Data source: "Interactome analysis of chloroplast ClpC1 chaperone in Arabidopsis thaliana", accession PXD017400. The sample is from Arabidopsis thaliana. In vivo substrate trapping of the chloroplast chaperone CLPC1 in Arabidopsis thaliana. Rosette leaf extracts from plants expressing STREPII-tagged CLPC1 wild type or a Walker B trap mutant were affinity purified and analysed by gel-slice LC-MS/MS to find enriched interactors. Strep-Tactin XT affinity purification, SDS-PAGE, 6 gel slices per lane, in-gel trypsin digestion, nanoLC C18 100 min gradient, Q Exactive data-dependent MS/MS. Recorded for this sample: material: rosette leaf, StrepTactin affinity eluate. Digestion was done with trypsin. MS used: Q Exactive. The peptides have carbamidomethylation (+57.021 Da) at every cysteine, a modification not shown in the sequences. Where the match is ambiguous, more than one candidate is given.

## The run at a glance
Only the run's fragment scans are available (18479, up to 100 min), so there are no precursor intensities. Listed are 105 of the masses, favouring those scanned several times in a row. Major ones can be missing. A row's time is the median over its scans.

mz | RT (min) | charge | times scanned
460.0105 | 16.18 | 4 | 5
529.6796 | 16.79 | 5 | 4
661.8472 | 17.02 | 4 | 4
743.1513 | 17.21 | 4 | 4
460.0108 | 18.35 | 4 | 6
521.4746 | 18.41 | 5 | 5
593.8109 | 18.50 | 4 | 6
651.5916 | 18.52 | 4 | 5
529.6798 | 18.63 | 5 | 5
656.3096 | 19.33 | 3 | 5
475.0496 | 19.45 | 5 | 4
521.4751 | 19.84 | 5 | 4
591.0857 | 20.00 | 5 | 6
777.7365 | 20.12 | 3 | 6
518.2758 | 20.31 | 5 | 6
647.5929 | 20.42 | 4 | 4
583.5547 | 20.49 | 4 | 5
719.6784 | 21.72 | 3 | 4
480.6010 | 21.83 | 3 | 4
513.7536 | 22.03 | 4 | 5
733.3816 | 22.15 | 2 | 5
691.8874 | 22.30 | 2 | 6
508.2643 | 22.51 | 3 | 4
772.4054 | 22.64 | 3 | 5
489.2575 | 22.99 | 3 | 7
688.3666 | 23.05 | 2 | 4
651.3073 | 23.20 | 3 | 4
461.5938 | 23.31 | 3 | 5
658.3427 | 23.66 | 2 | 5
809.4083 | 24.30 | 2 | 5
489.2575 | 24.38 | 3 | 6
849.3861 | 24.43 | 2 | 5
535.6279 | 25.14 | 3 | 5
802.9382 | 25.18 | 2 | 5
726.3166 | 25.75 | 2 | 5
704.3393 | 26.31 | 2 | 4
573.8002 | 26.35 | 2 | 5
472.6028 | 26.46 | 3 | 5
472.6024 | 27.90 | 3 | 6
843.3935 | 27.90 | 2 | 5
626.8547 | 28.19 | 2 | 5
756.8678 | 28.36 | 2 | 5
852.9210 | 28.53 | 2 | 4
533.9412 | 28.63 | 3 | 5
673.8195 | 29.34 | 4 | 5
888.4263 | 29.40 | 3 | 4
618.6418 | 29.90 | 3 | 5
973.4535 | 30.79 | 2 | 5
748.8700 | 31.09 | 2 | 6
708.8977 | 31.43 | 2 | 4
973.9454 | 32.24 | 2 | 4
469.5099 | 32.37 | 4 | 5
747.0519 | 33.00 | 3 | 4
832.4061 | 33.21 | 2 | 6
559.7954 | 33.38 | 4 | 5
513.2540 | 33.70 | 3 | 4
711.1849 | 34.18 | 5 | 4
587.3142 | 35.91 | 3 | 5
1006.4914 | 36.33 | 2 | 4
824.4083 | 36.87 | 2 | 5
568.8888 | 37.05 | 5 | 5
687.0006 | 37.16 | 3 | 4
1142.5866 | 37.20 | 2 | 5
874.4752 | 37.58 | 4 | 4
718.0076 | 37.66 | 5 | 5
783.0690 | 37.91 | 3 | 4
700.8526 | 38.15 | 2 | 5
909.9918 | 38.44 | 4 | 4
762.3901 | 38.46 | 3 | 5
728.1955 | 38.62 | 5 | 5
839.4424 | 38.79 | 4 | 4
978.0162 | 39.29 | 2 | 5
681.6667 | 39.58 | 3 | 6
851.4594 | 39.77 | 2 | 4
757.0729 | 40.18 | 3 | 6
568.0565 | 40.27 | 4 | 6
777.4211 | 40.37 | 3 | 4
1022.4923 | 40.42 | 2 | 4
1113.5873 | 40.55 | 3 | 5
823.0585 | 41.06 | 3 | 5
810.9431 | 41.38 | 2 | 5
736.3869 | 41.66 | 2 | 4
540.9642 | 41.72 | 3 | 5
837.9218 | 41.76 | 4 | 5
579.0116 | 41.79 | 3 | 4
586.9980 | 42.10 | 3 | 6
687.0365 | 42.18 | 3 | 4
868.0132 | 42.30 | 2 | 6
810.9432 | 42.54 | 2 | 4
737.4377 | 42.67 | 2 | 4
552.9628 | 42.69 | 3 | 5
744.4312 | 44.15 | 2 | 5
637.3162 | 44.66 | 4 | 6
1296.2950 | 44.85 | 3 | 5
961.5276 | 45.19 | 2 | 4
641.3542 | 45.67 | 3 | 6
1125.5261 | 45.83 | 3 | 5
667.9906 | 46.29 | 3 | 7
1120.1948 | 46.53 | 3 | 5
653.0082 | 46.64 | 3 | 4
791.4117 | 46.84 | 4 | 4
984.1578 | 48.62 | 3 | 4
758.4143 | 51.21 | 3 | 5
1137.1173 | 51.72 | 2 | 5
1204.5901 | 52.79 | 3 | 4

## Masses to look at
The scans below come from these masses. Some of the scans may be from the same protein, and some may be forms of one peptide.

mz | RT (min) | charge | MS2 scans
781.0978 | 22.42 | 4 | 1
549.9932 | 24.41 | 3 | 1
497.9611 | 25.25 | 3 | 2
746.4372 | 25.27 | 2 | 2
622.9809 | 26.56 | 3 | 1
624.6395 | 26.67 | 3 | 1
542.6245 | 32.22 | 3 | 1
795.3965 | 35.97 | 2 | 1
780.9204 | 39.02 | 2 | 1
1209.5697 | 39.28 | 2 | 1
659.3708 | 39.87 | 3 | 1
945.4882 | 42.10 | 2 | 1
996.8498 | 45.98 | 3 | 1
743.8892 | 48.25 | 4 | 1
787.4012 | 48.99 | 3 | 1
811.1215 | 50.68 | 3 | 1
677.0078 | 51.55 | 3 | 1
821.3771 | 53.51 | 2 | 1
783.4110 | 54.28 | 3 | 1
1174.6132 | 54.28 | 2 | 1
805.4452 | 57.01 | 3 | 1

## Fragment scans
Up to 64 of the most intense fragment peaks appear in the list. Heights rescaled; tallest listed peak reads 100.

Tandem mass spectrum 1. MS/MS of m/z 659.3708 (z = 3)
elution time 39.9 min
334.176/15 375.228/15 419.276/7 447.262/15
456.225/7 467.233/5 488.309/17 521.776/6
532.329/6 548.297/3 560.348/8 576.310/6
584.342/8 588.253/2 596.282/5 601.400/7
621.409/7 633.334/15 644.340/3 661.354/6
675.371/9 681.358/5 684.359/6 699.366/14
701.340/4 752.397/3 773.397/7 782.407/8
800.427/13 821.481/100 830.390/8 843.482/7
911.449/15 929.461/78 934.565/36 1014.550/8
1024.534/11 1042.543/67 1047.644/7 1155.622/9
Interpreted peaks: 375.228 = y3 +IDK, 488.309 = y4 +L, 601.400 = y5 +I, 821.481 = y7 +YG, 934.565 = y8 +I, 1047.644 = y9 +L, 584.342 = b6, 699.366 = b7 +D, 800.427 = b8 +T, 929.461 = b9 +E, 1042.543 = b10 +L, 521.776 = b10^2, 1155.622 = b11 +I, 752.397 = y13-H2O^2, 681.358 = b7-H2O, 782.407 = b8-H2O, 911.449 = b9-H2O, 456.225 = b9-H2O^2, 1024.534 = b10-H2O, 1014.550 = a10, 334.176 = int(IYG), 447.262 = int(LIYG)
Peptide call: VGGKLEDTELIYGILIDK
How sure: confident, 99%
Other possibilities: -
Protein: T-complex protein 1 subunit epsilon (CCT5, O04450)

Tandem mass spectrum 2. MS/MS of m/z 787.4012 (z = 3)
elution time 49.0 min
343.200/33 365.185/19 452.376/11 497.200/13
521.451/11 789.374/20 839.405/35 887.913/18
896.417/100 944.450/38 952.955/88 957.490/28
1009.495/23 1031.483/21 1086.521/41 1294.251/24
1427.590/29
Interpreted peaks: 365.185 = y3 +SMK, 957.490 = y8, 1086.521 = y9 +E, 839.405 = y14^2, 896.417 = y15^2 +N, 952.955 = y16^2 +L, 1009.495 = y17^2 +I, 343.200 = b4, 887.913 = y15-NH3^2, 944.450 = y16-NH3^2
Peptide call: ASAIILNTFDDLEHDVIQSMK
How sure: probable, 90%
Other possibilities: -
Protein: UDP-glycosyltransferase 85A2 (UGT85A2, Q9ZWJ3)

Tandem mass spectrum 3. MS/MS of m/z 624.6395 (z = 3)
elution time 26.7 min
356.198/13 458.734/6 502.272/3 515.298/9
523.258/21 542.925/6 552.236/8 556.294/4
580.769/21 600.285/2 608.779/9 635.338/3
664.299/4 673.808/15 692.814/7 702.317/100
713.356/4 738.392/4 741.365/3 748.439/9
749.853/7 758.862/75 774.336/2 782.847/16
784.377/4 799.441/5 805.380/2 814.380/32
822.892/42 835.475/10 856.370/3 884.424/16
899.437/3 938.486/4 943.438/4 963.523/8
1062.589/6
Interpreted peaks: 458.734 = y9^2, 523.258 = y10^2 +E, 580.769 = y11^2 +D, 673.808 = y12^2 +W, 702.317 = y13^2 +G, 758.862 = y14^2 +I, 822.892 = y15^2 +Q, 741.365 = y7-NH3, 899.437 = y9-NH3, 749.853 = y14-H2O^2, 814.380 = y15-NH3^2
Peptide call: NLQIGWDESAAGDRPSR
How sure: confident, 99%
Other possibilities: -
Protein: Auxin response factor 7 (ARF7, P93022)

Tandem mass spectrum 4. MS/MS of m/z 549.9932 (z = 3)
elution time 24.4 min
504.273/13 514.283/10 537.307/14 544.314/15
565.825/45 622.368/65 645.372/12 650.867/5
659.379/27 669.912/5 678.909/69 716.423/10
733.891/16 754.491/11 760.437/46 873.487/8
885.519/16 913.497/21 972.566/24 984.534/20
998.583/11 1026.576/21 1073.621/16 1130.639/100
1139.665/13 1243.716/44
Interpreted peaks: 754.491 = y7, 885.519 = y8 +M, 972.566 = y9 +S, 1073.621 = y10 +T, 537.307 = y10^2, 1130.639 = y11 +G, 565.825 = y11^2, 1243.716 = y12 +L, 622.368 = y12^2, 678.909 = y13^2 +L, 760.437 = y14^2 +Y, 659.379 = b12^2, 669.912 = y13-H2O^2, 650.867 = b12-NH3^2, 544.314 = precursor-NH3^3
Peptide call: KYLLGTSMARPVIAK
How sure: confident, 99%
Other possibilities: -
Protein: Argininosuccinate synthase, chloroplastic (At4g24830, Q9SZX3)

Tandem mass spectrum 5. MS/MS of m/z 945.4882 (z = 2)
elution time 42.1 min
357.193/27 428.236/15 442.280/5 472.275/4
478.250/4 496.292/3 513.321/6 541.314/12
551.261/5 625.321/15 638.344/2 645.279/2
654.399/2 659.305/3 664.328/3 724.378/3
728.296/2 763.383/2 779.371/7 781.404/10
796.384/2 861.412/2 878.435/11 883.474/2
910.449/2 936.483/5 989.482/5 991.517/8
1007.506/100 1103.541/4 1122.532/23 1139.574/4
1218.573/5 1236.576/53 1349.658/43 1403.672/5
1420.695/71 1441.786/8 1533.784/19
Interpreted peaks: 478.250 = y4, 625.321 = y5 +F, 781.404 = y7 +GV, 910.449 = y8 +E, 1007.506 = y9 +P, 1122.532 = y10 +D, 1236.576 = y11 +N, 1349.658 = y12 +L, 1420.695 = y13 +A, 1533.784 = y14 +I, 357.193 = b3 +IGW, 541.314 = b5 +IA, 654.399 = b6 +L, 883.474 = b8 +ND, 1218.573 = y11-H2O, 1403.672 = y13-NH3, 513.321 = a5, 936.483 = precursor-H2O^2, 659.305 = int(PEGVFE)
Peptide call: IGWIALNDPEGVFETTK
How sure: confident, 99%
Other possibilities: -
Protein: S-alkyl-thiohydroximate lyase SUR1 (SUR1, Q9SIV0)

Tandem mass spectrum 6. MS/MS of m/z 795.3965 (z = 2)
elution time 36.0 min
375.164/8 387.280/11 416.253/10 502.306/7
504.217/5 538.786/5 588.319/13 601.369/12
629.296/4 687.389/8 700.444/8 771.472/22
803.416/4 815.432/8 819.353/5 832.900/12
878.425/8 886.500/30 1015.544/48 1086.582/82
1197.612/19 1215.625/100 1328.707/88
Interpreted peaks: 502.306 = y4, 601.369 = y5 +V, 700.444 = y6 +V, 771.472 = y7 +A, 886.500 = y8 +D, 1015.544 = y9 +E, 1086.582 = y10 +A, 1215.625 = y11 +E, 1328.707 = y12 +I, 504.217 = b4, 1197.612 = y11-H2O
Peptide call: TCIEAEDAVVDVLR
How sure: confident, 99%
Other possibilities: -
Protein: S-alkyl-thiohydroximate lyase SUR1 (SUR1, Q9SIV0)

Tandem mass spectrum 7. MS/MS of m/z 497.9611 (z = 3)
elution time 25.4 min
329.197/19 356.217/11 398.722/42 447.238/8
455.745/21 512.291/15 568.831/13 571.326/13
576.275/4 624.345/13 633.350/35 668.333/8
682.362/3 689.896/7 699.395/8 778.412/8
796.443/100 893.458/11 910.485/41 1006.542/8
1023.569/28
Interpreted peaks: 329.197 = y3 +PGR, 571.326 = y5 +NK, 699.395 = y6 +Q, 796.443 = y7 +P, 398.722 = y7^2, 910.485 = y8 +N, 455.745 = y8^2, 1023.569 = y9 +L, 512.291 = y9^2, 568.831 = y10^2 +I, 633.350 = y11^2 +E, 689.896 = y12^2 +I, 356.217 = b3 +LIE, 682.362 = y6-NH3, 893.458 = y8-NH3, 447.238 = y8-NH3^2, 1006.542 = y9-NH3, 624.345 = y11-H2O^2
Peptide call: LIEILNPQNKPGR
How sure: confident, 99%
Other possibilities: -
Protein: Phospho-2-dehydro-3-deoxyheptonate aldolase 2, chloroplastic (DHS2, Q00218)

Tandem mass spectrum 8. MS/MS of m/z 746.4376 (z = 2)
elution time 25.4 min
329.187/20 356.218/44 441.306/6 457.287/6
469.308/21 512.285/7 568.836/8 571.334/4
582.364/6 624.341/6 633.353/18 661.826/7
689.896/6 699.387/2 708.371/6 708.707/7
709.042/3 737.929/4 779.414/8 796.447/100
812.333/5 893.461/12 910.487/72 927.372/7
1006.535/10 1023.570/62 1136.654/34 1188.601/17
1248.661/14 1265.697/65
The same neutral mass as scan 7, at another charge and at about the same time. Recurring here: that scan's y6, y7, y8, y9, y9^2, y10^2, y11^2 and y12^2.
Interpreted peaks: 329.187 = y3 +PGR, 457.287 = y4 +K, 571.334 = y5 +N, 699.387 = y6 +Q, 796.447 = y7 +P, 910.487 = y8 +N, 1023.570 = y9 +L, 512.285 = y9^2, 1136.654 = y10 +I, 568.836 = y10^2, 1265.697 = y11 +E, 633.353 = y11^2, 689.896 = y12^2 +I, 356.218 = b3 +LIE, 469.308 = b4 +I, 779.414 = y7-NH3, 893.461 = y8-NH3, 1006.535 = y9-NH3, 1248.661 = y11-NH3, 624.341 = y11-H2O^2, 441.306 = a4, 737.929 = precursor-NH3^2
Peptide call: LIEILNPQNKPGR
How sure: confident, 99%
Other possibilities: -
Protein: Phospho-2-dehydro-3-deoxyheptonate aldolase 2, chloroplastic (DHS2, Q00218)

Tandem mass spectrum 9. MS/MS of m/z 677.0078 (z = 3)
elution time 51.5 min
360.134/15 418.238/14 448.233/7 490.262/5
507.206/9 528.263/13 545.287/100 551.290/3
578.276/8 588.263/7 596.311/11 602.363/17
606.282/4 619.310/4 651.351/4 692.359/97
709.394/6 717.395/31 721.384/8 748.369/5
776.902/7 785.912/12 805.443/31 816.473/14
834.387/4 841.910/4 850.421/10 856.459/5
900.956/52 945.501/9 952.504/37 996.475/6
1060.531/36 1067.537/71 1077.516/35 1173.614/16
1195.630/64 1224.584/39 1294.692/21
Interpreted peaks: 448.233 = y3 +CLR, 545.287 = y4 +P, 692.359 = y5 +F, 805.443 = y6 +I, 952.504 = y7 +F, 1067.537 = y8 +D, 1195.630 = y9 +K, 1294.692 = y10 +V, 721.384 = y11^2 +F, 785.912 = y12^2 +E, 850.421 = y13^2 +E, 900.956 = y14^2 +T, 588.263 = b5, 834.387 = b7 +FV, 1077.516 = b9 +KD, 1224.584 = b10 +F, 528.263 = y4-NH3, 776.902 = y12-H2O^2, 841.910 = y13-NH3^2, 507.206 = int(TEEF)
Peptide call: DLTEEFVKDFIFPCLR
How sure: confident, 99%
Other possibilities: -
Protein: Argininosuccinate synthase, chloroplastic (At4g24830, Q9SZX3)
Probable second peptide in the scan: ENAPAIIFIDEVDAIATAR (3+, m/z 677.03): 418.238 = y4, 602.363 = y6, 717.395 = y7, 856.459 = b8, 945.501 = y9, 1060.531 = y10, 1173.614 = y11

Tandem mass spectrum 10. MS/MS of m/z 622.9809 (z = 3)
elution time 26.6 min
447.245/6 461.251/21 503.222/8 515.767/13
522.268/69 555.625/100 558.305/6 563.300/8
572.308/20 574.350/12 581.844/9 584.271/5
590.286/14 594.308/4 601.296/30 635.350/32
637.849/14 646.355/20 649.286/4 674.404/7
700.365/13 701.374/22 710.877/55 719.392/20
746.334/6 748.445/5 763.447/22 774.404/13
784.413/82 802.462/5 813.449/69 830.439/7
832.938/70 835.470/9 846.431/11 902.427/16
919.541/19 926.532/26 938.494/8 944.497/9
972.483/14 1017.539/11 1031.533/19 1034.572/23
Interpreted peaks: 522.268 = y4, 635.350 = y5 +L, 763.447 = y6 +K, 919.541 = y8 +GV, 1034.572 = y9 +D, 646.355 = y11^2 +EK, 710.877 = y12^2 +E, 784.413 = y13^2 +F, 832.938 = y14^2 +P, 555.625 = y14^3, 1017.539 = y9-NH3, 746.334 = int(PFEEKD)
Peptide call: SDPFEEKDGVKLPSYR
How sure: confident, 99%
Other possibilities: -
Protein: Phospho-2-dehydro-3-deoxyheptonate aldolase 2, chloroplastic (DHS2, Q00218)

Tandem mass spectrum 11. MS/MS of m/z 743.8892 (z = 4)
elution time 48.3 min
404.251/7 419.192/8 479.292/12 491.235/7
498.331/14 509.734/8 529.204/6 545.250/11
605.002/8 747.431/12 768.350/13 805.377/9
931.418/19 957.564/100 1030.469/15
Interpreted peaks: 404.251 = y4, 747.431 = y7 +ETL, 957.564 = y9 +PI, 479.292 = y9^2, 419.192 = b4, 805.377 = b8
Peptide call: AFAEALDSVPMALAENSGLQPIETLSAVK
How sure: possible, 60%
Other possibilities: none of these (possible, 40%)
Protein: T-complex protein 1 subunit epsilon (CCT5, O04450), if the peptide is right

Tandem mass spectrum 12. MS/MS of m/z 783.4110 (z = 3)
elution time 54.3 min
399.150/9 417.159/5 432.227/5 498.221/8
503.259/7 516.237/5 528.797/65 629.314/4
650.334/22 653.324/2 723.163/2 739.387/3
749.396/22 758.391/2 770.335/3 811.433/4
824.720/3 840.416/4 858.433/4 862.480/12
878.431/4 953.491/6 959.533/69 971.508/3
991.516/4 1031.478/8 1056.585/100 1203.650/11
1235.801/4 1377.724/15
Interpreted peaks: 432.227 = y4, 503.259 = y5 +A, 650.334 = y6 +F, 749.396 = y7 +V, 862.480 = y8 +I, 959.533 = y9 +P, 1056.585 = y10 +P, 528.797 = y10^2, 1203.650 = y11 +F, 1377.724 = y13 +SS, 417.159 = b4, 516.237 = b5 +V, 629.314 = b6 +L, 858.433 = b8 +QT, 971.508 = b9 +L, 399.150 = b4-H2O, 498.221 = b5-H2O, 840.416 = b8-H2O, 953.491 = b9-H2O
Peptide call: DVDSVLQTLSSFPPIVFAGEAR
How sure: confident, 99%
Other possibilities: -
Protein: Phospho-2-dehydro-3-deoxyheptonate aldolase 2, chloroplastic (DHS2, Q00218)

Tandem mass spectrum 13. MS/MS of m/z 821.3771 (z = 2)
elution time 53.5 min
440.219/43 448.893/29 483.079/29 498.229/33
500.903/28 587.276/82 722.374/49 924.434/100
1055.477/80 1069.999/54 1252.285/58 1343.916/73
Interpreted peaks: 722.374 = y6, 924.434 = y8 +SD, 1055.477 = y9 +M, 440.219 = b4, 587.276 = b5 +F
Peptide call: [Gln->pyro-Glu]-QITNFMSDIADEFK
How sure: probable, 90%
Other possibilities: -
Protein: Coatomer subunit gamma (At4g34450, Q0WW26)

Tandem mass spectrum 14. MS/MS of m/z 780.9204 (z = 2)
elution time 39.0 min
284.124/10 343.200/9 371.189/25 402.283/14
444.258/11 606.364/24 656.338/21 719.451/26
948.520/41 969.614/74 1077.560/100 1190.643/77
Interpreted peaks: 606.364 = y6, 719.451 = y7 +L, 948.520 = y9 +ND, 1077.560 = y10 +E, 1190.643 = y11 +L, 371.189 = b4, 343.200 = a4
Peptide call: AGELLENDLGFAALK
How sure: probable, 90%
Other possibilities: -
Protein: HXXXD-type acyl-transferase family protein (MBD2.2, Q9FMN6)

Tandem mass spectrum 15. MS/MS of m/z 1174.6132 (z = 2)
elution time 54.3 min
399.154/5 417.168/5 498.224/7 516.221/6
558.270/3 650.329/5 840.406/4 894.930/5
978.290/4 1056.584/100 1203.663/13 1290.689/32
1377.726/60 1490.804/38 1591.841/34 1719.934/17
The same neutral mass as scan 12, at another charge and at about the same time. Shared peaks include that scan's b4, y6, y10, y11 and y13.
Interpreted peaks: 650.329 = y6, 1056.584 = y10, 1203.663 = y11 +F, 1290.689 = y12 +S, 1377.726 = y13 +S, 1490.804 = y14 +L, 1591.841 = y15 +T, 1719.934 = y16 +Q, 417.168 = b4, 516.221 = b5 +V, 399.154 = b4-H2O, 498.224 = b5-H2O, 840.406 = b8-H2O
Peptide call: DVDSVLQTLSSFPPIVFAGEAR
How sure: probable, 90%
Other possibilities: -
Protein: Phospho-2-dehydro-3-deoxyheptonate aldolase 2, chloroplastic (DHS2, Q00218)

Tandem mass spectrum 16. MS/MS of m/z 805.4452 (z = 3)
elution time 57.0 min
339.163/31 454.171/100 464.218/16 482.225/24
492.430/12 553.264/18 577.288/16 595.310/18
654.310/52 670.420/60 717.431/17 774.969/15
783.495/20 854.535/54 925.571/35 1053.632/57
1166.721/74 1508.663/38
Interpreted peaks: 670.420 = y6, 783.495 = y7 +L, 854.535 = y8 +A, 925.571 = y9 +A, 1053.632 = y10 +Q, 1166.721 = y11 +I, 774.969 = y15^2, 339.163 = b3 +[Gln->pyro-Glu]-QNL, 553.264 = b5 +DV, 654.310 = b6 +T, 717.431 = y14-H2O^2, 482.225 = int(PDPAT), 595.310 = int(PDPATI)
Peptide call: [Gln->pyro-Glu]-QNLDVTPDPATIIQAALPAILEK
How sure: probable, 90%
Other possibilities: -
Protein: S-alkyl-thiohydroximate lyase SUR1 (SUR1, Q9SIV0)

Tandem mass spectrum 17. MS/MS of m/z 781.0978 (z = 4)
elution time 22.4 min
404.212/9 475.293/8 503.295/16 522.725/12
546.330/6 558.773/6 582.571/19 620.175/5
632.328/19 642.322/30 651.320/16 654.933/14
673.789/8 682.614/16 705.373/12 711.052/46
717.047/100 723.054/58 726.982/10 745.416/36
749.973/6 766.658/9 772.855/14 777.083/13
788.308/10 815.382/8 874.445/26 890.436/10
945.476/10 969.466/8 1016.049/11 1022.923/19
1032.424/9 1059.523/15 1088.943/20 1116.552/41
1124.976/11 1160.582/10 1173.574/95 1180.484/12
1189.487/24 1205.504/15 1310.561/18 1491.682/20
Interpreted peaks: 404.212 = y3 +QEK, 632.328 = y5 +EV, 745.416 = y6 +L, 874.445 = y7 +E, 945.476 = y8 +A, 1059.523 = y9 +N, 1160.582 = y10 +T, 1491.682 = y13 +DSE, 522.725 = b9^2, 673.789 = b12^2 +TSN, 582.571 = b15^3 +FHD, 1088.943 = b19^2, 749.973 = b20^3 +A, 1022.923 = b18-H2O^2, 1180.484 = b21-NH3^2
Peptide call: HFGKDQESDTSNFHDSETNAELEVQEK
How sure: probable, 90%
Other possibilities: -
Protein: Eukaryotic peptide chain release factor subunit 1-2 (ERF1-2, Q9LPV8)

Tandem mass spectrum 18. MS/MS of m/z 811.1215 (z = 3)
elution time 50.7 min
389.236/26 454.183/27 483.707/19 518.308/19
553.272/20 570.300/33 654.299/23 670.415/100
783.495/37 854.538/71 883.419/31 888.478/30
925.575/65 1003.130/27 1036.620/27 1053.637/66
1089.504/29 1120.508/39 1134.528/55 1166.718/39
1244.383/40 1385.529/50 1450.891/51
Compared with scan 16, the neutral mass is about 17.03 Da heavier. Shared peaks include scan 16's y6, y7, y8, y9, y10 and y11.
Interpreted peaks: 389.236 = y3 +LEK, 670.415 = y6 +PAI, 783.495 = y7 +L, 854.538 = y8 +A, 925.575 = y9 +A, 1053.637 = y10 +Q, 1166.718 = y11 +I, 883.419 = b8
Peptide call: QNLDVTPDPATIIQAALPAILEK
How sure: probable, 90%
Other possibilities: -
Protein: S-alkyl-thiohydroximate lyase SUR1 (SUR1, Q9SIV0)

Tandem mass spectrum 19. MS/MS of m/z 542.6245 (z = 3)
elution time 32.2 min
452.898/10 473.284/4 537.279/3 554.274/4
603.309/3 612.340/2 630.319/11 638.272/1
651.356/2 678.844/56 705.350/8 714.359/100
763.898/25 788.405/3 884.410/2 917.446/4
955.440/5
Interpreted peaks: 473.284 = y4, 788.405 = y6 +WE, 917.446 = y7 +E, 537.279 = y8^2 +R, 630.319 = y9^2 +W, 678.844 = y10^2 +P, 452.898 = y10^3, 714.359 = y11^2 +A, 763.898 = y12^2 +V, 884.410 = int(PWREWE)
Peptide call: VVAPWREWEIQGR
How sure: confident, 99%
Other possibilities: -
Protein: Argininosuccinate synthase, chloroplastic (At4g24830, Q9SZX3)

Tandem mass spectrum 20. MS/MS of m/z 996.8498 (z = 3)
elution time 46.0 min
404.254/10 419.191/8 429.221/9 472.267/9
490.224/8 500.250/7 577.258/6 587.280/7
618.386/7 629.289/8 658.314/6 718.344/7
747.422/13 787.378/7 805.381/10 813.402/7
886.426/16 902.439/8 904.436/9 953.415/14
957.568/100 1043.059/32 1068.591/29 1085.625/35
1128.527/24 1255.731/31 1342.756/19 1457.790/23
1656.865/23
Interpreted peaks: 404.254 = y4, 618.386 = y6 +TL, 747.422 = y7 +E, 957.568 = y9 +PI, 1085.625 = y10 +Q, 1255.731 = y12 +GL, 1342.756 = y13 +S, 1656.865 = y16 +AEN, 1043.059 = y20^2, 419.191 = b4, 490.224 = b5 +A, 718.344 = b7 +LD, 805.381 = b8 +S, 904.436 = b9 +V, 1068.591 = y10-NH3, 787.378 = b8-H2O, 886.426 = b9-H2O, 429.221 = int(PM[Oxidation]AL)
Peptide call: AFAEALDSVPM[Oxidation]ALAENSGLQPIETLSAVK
How sure: probable, 90%
Other possibilities: -
Protein: T-complex protein 1 subunit epsilon (CCT5, O04450)

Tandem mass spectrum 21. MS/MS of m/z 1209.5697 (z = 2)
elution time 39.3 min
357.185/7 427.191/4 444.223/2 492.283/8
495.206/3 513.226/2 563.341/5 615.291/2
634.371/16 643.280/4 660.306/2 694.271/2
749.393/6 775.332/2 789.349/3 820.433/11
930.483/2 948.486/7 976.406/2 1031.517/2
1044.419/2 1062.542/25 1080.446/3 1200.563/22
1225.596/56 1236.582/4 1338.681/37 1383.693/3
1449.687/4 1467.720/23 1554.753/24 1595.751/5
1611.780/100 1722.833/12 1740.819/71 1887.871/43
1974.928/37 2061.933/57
Interpreted peaks: 634.371 = y6, 749.393 = y7 +D, 820.433 = y8 +A, 948.486 = y9 +Q, 1062.542 = y10 +N, 1225.596 = y11 +Y, 1338.681 = y12 +I, 1467.720 = y13 +E, 1554.753 = y14 +S, 1611.780 = y15 +G, 1740.819 = y16 +E, 1887.871 = y17 +F, 1974.928 = y18 +S, 2061.933 = y19 +S, 1080.446 = b10, 930.483 = y9-H2O, 1722.833 = y16-H2O, 513.226 = b5-H2O, 660.306 = b6-H2O, 789.349 = b7-H2O, 1200.563 = precursor-H2O^2
Peptide call: QDISSFEGSEIYNQADAAGFIR
How sure: confident, 99%
Other possibilities: -
Protein: Argininosuccinate synthase, chloroplastic (At4g24830, Q9SZX3)

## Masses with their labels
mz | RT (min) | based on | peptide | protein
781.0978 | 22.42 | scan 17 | HFGKDQESDTSNFHDSETNAELEVQEK | ERF1-2
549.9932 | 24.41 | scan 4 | KYLLGTSMARPVIAK | At4g24830
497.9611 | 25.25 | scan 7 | LIEILNPQNKPGR | DHS2
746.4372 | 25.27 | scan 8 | LIEILNPQNKPGR | DHS2
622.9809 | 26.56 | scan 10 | SDPFEEKDGVKLPSYR | DHS2
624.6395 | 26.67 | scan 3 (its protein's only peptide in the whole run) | NLQIGWDESAAGDRPSR | ARF7 (rests on one peptide)
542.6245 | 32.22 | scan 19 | VVAPWREWEIQGR | At4g24830
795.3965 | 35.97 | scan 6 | TCIEAEDAVVDVLR | SUR1
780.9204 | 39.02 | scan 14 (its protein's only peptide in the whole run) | AGELLENDLGFAALK | MBD2.2 (rests on one peptide)
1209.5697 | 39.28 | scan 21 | QDISSFEGSEIYNQADAAGFIR | At4g24830
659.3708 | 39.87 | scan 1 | VGGKLEDTELIYGILIDK | CCT5
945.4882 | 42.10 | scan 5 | IGWIALNDPEGVFETTK | SUR1
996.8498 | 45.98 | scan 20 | AFAEALDSVPM[Oxidation]ALAENSGLQPIETLSAVK | CCT5
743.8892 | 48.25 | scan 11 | AFAEALDSVPMALAENSGLQPIETLSAVK (uncertain) | CCT5, if the peptide is right
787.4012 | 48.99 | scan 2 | ASAIILNTFDDLEHDVIQSMK | UGT85A2
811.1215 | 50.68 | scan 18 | QNLDVTPDPATIIQAALPAILEK | SUR1
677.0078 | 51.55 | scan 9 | DLTEEFVKDFIFPCLR | At4g24830
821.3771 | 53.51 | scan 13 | [Gln->pyro-Glu]-QITNFMSDIADEFK | At4g34450
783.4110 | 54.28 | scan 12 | DVDSVLQTLSSFPPIVFAGEAR | DHS2
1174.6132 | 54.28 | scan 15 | DVDSVLQTLSSFPPIVFAGEAR | DHS2
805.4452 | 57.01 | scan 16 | [Gln->pyro-Glu]-QNLDVTPDPATIIQAALPAILEK | SUR1

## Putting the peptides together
- Scans 1 and 20: 2 peptides of T-complex protein 1 subunit epsilon (CCT5, O04450). These scans cover residues 211-228 and 446-474 of its 535 residues. Scan 11 may belong here too.
- Scans 4, 9, 19 and 21: 4 peptides of Argininosuccinate synthase, chloroplastic (At4g24830, Q9SZX3). These scans cover residues 157-172, 180-194, 235-247 and 457-478 of its 494 residues.
- Scans 5, 6, 16 and 18: 3 peptides of S-alkyl-thiohydroximate lyase SUR1 (SUR1, Q9SIV0). These scans cover residues 84-97, 285-301 and 308-330 of its 462 residues.
- Scans 7, 8, 10, 12 and 15: 3 peptides of Phospho-2-dehydro-3-deoxyheptonate aldolase 2, chloroplastic (DHS2, Q00218). These scans cover residues 73-94, 165-180 and 350-362 of its 507 residues.